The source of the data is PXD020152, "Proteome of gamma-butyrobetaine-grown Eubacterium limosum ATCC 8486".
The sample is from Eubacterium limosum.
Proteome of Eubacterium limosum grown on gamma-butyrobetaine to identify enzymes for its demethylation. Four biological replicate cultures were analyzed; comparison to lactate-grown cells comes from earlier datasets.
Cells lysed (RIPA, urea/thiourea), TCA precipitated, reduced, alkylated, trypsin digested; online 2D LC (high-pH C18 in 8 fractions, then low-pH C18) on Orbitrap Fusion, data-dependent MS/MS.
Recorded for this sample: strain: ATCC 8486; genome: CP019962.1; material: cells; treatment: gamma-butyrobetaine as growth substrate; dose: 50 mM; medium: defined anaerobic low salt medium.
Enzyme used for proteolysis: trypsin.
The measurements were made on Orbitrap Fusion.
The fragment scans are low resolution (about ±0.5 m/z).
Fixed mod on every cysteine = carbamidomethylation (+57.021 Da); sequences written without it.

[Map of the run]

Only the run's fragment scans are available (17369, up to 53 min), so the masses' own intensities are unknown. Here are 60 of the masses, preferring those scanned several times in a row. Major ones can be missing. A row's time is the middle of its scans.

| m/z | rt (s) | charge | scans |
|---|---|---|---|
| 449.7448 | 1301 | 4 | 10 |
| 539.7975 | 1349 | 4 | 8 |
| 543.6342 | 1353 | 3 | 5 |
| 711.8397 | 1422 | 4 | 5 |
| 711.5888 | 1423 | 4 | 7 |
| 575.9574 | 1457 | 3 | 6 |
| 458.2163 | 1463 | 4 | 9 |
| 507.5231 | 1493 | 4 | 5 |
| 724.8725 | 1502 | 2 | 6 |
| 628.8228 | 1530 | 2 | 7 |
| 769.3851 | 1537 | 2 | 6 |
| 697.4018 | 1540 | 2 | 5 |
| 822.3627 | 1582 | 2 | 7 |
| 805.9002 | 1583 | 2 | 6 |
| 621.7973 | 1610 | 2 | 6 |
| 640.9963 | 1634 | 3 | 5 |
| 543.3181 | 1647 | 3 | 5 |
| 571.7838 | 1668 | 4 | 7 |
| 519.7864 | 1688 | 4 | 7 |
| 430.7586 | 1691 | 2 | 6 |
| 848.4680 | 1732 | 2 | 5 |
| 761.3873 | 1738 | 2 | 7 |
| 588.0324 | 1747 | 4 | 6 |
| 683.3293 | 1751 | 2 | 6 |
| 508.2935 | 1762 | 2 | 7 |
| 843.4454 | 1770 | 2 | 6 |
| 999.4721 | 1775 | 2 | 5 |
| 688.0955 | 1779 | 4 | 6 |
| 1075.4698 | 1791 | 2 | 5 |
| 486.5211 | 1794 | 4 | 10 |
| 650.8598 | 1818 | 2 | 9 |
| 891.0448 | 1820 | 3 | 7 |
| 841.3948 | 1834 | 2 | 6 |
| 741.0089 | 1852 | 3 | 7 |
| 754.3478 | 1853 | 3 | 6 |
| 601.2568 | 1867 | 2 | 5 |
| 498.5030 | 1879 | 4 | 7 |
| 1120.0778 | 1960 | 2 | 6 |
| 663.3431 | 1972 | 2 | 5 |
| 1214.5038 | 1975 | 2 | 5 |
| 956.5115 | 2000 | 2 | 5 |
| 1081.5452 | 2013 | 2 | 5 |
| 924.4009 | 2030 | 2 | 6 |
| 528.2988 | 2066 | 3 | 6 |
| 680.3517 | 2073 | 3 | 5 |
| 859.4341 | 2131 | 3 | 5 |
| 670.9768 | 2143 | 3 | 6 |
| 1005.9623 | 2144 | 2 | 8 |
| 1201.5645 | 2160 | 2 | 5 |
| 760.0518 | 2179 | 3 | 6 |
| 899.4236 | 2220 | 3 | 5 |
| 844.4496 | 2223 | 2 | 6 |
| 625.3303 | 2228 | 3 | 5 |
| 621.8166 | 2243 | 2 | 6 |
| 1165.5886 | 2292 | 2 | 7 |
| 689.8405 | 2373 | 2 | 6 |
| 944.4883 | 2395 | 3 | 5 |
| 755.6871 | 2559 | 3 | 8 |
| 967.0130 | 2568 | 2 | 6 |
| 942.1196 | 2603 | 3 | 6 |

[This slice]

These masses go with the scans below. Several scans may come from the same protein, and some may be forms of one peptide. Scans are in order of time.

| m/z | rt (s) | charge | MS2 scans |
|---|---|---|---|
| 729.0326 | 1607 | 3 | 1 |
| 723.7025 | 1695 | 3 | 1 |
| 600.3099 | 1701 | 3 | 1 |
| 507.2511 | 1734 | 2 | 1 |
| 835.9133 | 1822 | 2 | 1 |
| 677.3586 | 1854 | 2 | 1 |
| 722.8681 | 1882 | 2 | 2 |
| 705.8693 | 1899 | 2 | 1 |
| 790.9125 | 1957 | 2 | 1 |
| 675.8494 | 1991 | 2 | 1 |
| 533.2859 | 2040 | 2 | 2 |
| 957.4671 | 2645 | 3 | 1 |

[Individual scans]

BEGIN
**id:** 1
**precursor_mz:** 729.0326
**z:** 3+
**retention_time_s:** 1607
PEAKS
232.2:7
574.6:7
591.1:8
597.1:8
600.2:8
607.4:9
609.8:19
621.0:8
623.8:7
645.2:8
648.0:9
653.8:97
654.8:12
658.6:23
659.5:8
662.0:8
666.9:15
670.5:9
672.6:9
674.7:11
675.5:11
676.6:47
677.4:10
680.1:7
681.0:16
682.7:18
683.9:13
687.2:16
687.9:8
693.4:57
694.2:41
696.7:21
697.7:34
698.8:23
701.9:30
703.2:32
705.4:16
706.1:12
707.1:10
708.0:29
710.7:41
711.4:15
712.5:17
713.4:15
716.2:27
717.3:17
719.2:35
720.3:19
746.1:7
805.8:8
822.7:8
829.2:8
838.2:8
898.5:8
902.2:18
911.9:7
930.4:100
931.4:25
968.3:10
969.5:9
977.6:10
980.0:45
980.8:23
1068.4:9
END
Proposed sequence: LLVGQQQSIAGCHSVIM(+15.99)DGR
How sure: 0.98
Next best: n/a
What each peak is:
232.2 y2
607.4 y5
930.4 y8
574.6 y10++
609.8 y11++
902.2 y16++
621.0 y17+++
980.0 y18++
653.8 y18+++
977.6 b18++
687.9 b13-H2O++
838.2 y15++ or b16-NH3++
931.4 y8 iso1

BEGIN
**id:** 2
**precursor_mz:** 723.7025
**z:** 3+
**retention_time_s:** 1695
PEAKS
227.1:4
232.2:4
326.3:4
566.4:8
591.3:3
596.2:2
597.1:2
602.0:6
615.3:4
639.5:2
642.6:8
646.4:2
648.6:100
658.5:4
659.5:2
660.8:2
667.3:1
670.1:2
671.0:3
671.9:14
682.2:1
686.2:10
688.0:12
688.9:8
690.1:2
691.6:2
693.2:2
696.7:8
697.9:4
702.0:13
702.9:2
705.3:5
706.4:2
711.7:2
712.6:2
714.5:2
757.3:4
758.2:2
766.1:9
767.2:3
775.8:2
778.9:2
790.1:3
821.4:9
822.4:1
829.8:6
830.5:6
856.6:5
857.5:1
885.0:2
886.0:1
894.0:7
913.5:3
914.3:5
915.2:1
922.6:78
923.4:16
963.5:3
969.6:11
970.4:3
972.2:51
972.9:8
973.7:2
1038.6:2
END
Against scan 1, this peptide measures about 15.99 Da lighter. Shared peaks include that scan's y2. Moved by the same mass, divided by the ion's charge: scan 1's b18++ to 969.6, y5 to 591.3, y8 to 914.3, y10++ to 566.4, y11++ to 602.0.
Proposed sequence: LLVGQQQSIAGCHSVIMDGR
How sure: 0.99
Next best: n/a
What each peak is:
232.2 y2
591.3 y5
914.3 y8
566.4 y10++
602.0 y11++
658.5 y12++
702.0 y13++
766.1 y14++
894.0 y16++
922.6 y17++
972.2 y18++
648.6 y18+++
686.2 y19+++
227.1 b2
326.3 b3
639.5 b6
790.1 b15++
969.6 b18++
688.0 b13-H2O++
915.2 y8 iso1

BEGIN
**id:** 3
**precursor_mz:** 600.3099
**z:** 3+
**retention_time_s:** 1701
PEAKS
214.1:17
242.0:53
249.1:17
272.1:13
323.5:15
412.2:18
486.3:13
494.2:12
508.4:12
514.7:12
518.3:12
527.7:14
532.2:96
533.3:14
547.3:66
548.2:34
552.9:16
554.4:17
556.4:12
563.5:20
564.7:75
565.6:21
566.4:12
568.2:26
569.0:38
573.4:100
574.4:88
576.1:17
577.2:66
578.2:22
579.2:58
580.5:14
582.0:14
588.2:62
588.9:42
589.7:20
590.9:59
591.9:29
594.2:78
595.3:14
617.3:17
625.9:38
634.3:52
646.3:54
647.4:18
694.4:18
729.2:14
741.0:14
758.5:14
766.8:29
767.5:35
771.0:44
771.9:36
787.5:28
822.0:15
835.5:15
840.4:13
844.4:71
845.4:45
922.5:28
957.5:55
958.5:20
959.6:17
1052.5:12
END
Proposed sequence: KLAVTYFNSENPYPR
How sure: 0.90
Next best: n/a
What each peak is:
272.1 y2
532.2 y4
646.3 y5
694.4 y11++
242.0 b2
577.2 b10++
634.3 b11++
214.1 a2
412.2 b4 or b7++
594.2 p-H2O+++
533.3 y4 iso1
647.4 y5 iso1

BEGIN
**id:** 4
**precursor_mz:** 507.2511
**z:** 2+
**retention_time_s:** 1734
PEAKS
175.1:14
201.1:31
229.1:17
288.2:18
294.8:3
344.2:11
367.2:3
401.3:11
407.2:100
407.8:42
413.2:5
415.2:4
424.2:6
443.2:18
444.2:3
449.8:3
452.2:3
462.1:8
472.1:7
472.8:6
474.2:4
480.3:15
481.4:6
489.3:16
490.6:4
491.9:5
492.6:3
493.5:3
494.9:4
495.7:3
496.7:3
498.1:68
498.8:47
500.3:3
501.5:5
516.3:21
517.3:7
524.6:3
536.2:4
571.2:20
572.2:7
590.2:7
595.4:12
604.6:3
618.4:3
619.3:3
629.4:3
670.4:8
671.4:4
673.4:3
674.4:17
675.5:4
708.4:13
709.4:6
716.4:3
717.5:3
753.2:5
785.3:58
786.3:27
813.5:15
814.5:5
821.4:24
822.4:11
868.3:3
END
Proposed sequence: DIDVFYNK
How sure: 0.99
Next best: n/a
What each peak is:
424.2 y3
571.2 y4
670.4 y5
785.3 y6
229.1 b2
344.2 b3
443.2 b4
407.2 y3-NH3
201.1 a2
415.2 a4
498.1 p-H2O++
444.2 b4 iso1
572.2 y4 iso1
671.4 y5 iso1
786.3 y6 iso1

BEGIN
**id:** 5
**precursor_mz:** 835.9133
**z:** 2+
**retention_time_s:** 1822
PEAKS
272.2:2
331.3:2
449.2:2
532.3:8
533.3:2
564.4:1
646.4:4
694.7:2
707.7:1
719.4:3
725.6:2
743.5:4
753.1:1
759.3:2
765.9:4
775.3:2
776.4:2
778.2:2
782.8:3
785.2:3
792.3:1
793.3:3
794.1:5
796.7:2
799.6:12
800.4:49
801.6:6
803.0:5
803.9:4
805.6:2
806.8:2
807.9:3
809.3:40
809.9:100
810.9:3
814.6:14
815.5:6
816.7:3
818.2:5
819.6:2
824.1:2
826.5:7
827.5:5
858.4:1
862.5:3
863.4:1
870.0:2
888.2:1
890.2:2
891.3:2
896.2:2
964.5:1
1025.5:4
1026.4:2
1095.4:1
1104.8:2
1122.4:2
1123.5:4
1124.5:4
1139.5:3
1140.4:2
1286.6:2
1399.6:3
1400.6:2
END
Compared with scan 3, this peptide measures about 128.10 Da lighter. Recurring here: scan 3's y2, y4 and y5.
Proposed sequence: LAVTYFNSENPYPR
How sure: 0.99
Next best: n/a
What each peak is:
272.2 y2
532.3 y4
646.4 y5
862.5 y7
1123.5 y9
1286.6 y10
809.3 b7
1025.5 b9
1139.5 b10
1399.6 b12
533.3 y4 iso1
863.4 y7 iso1
1026.4 b9 iso1
1140.4 b10 iso1
1400.6 b12 iso1

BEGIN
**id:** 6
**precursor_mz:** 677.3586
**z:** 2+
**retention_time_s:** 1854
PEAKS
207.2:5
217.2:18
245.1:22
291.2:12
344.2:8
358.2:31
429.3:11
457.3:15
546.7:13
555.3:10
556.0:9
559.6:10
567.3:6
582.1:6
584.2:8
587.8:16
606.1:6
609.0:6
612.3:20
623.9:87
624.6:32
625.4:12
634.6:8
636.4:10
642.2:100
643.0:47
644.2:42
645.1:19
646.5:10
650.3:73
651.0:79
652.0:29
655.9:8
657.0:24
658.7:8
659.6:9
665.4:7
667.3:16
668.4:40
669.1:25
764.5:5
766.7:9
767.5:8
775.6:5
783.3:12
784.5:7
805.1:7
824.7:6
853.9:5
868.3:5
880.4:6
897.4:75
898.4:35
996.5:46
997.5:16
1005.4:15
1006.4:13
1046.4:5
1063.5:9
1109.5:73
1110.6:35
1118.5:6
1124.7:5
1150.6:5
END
Proposed sequence: MILVNTDYISGK
How sure: 0.98
Next best: n/a
What each peak is:
291.2 y3
567.3 y5
783.3 y7
897.4 y8
996.5 y9
1109.5 y10
555.3 y10++
612.3 y11++
245.1 b2
358.2 b3
457.3 b4
1063.5 b9
1150.6 b10
665.4 y6-NH3
880.4 y8-NH3
1046.4 b9-NH3
217.2 a2
429.3 a4
668.4 p-H2O++
784.5 y7 iso1
898.4 y8 iso1
997.5 y9 iso1
1110.6 y10 iso1

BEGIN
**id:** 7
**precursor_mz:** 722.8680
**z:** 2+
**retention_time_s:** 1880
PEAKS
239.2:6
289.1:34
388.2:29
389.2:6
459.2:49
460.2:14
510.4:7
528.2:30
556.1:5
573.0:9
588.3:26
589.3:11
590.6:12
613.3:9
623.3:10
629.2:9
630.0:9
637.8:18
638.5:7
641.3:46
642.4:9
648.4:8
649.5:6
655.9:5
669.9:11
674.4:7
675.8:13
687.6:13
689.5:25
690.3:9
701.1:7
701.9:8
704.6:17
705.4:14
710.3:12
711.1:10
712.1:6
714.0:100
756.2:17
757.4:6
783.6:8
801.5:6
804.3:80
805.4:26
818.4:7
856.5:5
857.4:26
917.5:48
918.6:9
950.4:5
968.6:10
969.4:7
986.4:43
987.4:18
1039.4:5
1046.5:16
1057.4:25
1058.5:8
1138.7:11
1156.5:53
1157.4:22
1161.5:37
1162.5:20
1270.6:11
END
Proposed sequence: GLIDEIDTEAVNR
How sure: 0.99
Next best: n/a
What each peak is:
289.1 y2
388.2 y3
459.2 y4
588.3 y5
804.3 y7
917.5 y8
1046.5 y9
1161.5 y10
637.8 y11++
528.2 b5
641.3 b6
756.2 b7
857.4 b8
986.4 b9
1057.4 b10
1156.5 b11
1270.6 b12
623.3 b6-H2O
1039.4 b10-H2O
613.3 a6
714.0 p-H2O++
389.2 y3 iso1
460.2 y4 iso1
589.3 y5 iso1
642.4 b6 iso1
757.4 b7 iso1
805.4 y7 iso1
918.6 y8 iso1
987.4 b9 iso1
1058.5 b10 iso1
1157.4 b11 iso1
1162.5 y10 iso1

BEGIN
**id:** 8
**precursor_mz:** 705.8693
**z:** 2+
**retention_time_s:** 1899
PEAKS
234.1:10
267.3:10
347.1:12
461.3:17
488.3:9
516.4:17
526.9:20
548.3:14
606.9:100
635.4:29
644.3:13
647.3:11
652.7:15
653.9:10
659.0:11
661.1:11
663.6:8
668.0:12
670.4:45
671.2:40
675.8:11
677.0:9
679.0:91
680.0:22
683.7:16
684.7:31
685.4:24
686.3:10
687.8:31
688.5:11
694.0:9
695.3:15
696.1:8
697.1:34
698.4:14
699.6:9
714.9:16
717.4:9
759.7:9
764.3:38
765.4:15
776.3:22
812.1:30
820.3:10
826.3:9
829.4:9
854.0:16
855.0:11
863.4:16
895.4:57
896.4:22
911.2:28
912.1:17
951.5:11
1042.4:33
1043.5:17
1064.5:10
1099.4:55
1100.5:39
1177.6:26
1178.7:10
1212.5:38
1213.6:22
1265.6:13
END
Proposed sequence: VVLGFMESSNLSK
How sure: 0.99
Next best: n/a
What each peak is:
234.1 y2
347.1 y3
461.3 y4
548.3 y5
635.4 y6
764.3 y7
895.4 y8
1042.4 y9
1099.4 y10
1212.5 y11
606.9 y11++
516.4 b5
647.3 b6
776.3 b7
863.4 b8
1064.5 b10
1177.6 b11
488.3 a5
697.1 p-H2O++
765.4 y7 iso1
896.4 y8 iso1
1043.5 y9 iso1
1100.5 y10 iso1
1178.7 b11 iso1
1213.6 y11 iso1

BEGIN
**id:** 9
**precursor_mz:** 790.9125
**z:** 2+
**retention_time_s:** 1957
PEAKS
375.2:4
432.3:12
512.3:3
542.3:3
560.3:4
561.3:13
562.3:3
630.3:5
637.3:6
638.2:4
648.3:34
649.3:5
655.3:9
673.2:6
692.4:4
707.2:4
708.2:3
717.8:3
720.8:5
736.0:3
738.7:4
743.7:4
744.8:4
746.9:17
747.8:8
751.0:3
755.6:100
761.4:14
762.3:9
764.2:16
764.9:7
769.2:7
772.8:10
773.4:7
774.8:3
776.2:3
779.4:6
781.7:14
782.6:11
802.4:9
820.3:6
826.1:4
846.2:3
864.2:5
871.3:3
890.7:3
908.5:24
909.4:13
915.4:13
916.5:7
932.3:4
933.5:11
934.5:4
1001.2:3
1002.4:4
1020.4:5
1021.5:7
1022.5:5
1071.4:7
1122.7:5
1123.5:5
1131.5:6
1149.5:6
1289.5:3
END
Proposed sequence: EISETLFLSEGTVR
How sure: 0.99
Next best: n/a
What each peak is:
375.2 y3
432.3 y4
561.3 y5
648.3 y6
761.4 y7
908.5 y8
1021.5 y9
1122.7 y10
560.3 b5
820.3 b7
933.5 b8
1149.5 b10
630.3 y6-H2O
542.3 b5-H2O
655.3 b6-H2O
802.4 b7-H2O
915.4 b8-H2O
1131.5 b10-H2O
781.7 p-H2O++
562.3 y5 iso1
649.3 y6 iso1
762.3 y7 iso1
909.4 y8 iso1
916.5 b8-H2O iso1
934.5 b8 iso1
1022.5 y9 iso1

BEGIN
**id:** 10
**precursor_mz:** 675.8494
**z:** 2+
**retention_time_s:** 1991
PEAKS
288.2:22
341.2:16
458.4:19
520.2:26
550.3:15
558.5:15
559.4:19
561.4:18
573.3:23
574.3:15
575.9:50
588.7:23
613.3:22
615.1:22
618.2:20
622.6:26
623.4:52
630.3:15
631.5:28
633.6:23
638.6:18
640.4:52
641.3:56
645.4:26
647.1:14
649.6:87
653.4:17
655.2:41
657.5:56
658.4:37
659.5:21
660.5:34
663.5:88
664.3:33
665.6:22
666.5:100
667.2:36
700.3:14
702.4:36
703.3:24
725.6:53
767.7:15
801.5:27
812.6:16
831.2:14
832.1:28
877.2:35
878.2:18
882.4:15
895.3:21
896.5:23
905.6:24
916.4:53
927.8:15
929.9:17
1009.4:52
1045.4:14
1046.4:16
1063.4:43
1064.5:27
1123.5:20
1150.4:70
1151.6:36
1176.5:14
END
Proposed sequence: SISFDVEDGIIR
How sure: 0.99
Next best: n/a
What each peak is:
458.4 y4
573.3 y5
702.4 y6
801.5 y7
916.4 y8
1150.4 y10
575.9 y10++
550.3 b5
1176.5 b11
288.2 y2 or b3
1045.4 b10-H2O or y9-H2O
1063.4 y9 or b10
666.5 p-H2O++
1151.6 y10 iso1

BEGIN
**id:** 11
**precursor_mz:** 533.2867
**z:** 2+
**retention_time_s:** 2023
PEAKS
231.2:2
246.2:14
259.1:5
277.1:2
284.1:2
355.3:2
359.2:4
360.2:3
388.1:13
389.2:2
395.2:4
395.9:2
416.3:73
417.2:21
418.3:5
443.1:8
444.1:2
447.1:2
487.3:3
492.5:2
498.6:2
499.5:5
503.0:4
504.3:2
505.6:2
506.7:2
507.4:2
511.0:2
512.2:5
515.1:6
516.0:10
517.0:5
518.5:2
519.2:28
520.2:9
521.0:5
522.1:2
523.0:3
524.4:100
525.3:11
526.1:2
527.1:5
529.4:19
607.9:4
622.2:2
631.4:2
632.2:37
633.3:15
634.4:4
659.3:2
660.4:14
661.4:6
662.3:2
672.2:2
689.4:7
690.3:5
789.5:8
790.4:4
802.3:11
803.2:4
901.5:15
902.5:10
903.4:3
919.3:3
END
Proposed sequence: EFEMLGLVK
How sure: 0.99
Next best: n/a
What each peak is:
246.2 y2
359.2 y3
416.3 y4
529.4 y5
660.4 y6
789.5 y7
277.1 b2
259.1 b2-H2O
388.1 b3-H2O
519.2 b4-H2O
632.2 b5-H2O
689.4 b6-H2O
802.3 b7-H2O
901.5 b8-H2O
524.4 p-H2O++
389.2 b3-H2O iso1
417.2 y4 iso1
520.2 b4-H2O iso1
633.3 b5-H2O iso1
661.4 y6 iso1
790.4 y7 iso1
803.2 b7-H2O iso1
902.5 b8-H2O iso1

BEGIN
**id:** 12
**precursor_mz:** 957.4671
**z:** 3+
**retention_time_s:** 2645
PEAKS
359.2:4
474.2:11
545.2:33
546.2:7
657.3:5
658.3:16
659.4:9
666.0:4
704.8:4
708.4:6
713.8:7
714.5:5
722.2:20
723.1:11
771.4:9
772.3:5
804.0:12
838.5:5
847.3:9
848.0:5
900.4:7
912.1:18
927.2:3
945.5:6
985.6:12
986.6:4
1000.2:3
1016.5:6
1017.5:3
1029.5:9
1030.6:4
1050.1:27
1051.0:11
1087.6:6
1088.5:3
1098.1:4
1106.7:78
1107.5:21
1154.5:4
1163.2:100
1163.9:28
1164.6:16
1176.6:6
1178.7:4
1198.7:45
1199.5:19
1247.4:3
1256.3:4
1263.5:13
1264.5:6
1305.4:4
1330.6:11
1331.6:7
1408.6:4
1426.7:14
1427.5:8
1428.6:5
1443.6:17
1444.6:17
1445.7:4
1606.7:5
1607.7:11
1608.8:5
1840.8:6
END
Proposed sequence: LPGVFPEEFADQIYSFEELIADDPK isolated at M+1
How sure: 0.99
Next best: n/a
What each peak is:
359.2 y3
474.2 y4
545.2 y5
658.3 y6
771.4 y7
900.4 y8
1029.5 y9
1176.6 y10
1263.5 y11
1426.7 y12
1178.7 y20++
1016.5 b9
1087.6 b10
1330.6 b12
666.0 b12++
1443.6 b13
722.2 b13++
1606.7 b14
804.0 b14++
847.3 b15++
1840.8 b16
985.6 b17++
1050.1 b18++
1106.7 b19++
1163.2 b20++
1198.7 b21++
1256.3 b22++
1408.6 y12-H2O
704.8 y12-H2O++
838.5 b15-H2O++
912.1 b16-H2O++
546.2 y5 iso1
772.3 y7 iso1
1017.5 b9 iso1
1030.6 y9 iso1
1088.5 b10 iso1
1264.5 y11 iso1
1331.6 b12 iso1
1427.5 y12 iso1
1444.6 b13 iso1

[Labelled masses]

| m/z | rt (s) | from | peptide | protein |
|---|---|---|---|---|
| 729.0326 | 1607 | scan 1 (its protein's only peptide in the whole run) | LLVGQQQSIAGCHSVIM(+15.99)DGR | cmk (rests on one peptide) |
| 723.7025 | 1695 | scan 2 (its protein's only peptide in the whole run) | LLVGQQQSIAGCHSVIMDGR | cmk (rests on one peptide) |
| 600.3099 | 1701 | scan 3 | KLAVTYFNSENPYPR | Uncharacterized protein (A0AAC9W442) |
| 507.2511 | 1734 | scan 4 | DIDVFYNK | (4Fe-4S)-binding protein (A0AAC9W2Q6) |
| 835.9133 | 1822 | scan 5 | LAVTYFNSENPYPR | Uncharacterized protein (A0AAC9W442) |
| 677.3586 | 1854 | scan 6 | MILVNTDYISGK | UPF0145 protein B2M23_01160 (A0A0U3E802) |
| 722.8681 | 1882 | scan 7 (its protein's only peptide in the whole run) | GLIDEIDTEAVNR | Uncharacterized protein (A0AAC9QRK1) (rests on one peptide) |
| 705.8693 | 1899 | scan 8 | VVLGFMESSNLSK | Uncharacterized protein (A0AAC9W442) |
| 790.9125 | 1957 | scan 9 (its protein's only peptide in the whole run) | EISETLFLSEGTVR | Stage 0 sporulation protein A homolog (A0AAC9W4G8) (rests on one peptide) |
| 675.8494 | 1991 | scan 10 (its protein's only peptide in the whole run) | SISFDVEDGIIR | ribonucleoside-diphosphate reductase (A0AAC9W405) (rests on one peptide) |
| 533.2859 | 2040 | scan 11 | EFEMLGLVK | UPF0145 protein B2M23_01160 (A0A0U3E802) |
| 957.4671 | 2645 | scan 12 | LPGVFPEEFADQIYSFEELIADDPK isolated at M+1 | Uncharacterized protein (A0AAC9W442) |

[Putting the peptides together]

- Scans 3, 5, 8 and 12: 4 peptides of Uncharacterized protein (B2M23_14830, A0AAC9W442). These scans cover residues 97-111, 131-155 and 291-303 of its 398 residues.
- Scans 6 and 11: 2 peptides of UPF0145 protein B2M23_01160 (B2M23_01160, A0A0U3E802). These scans cover residues 1-21 of its 103 residues.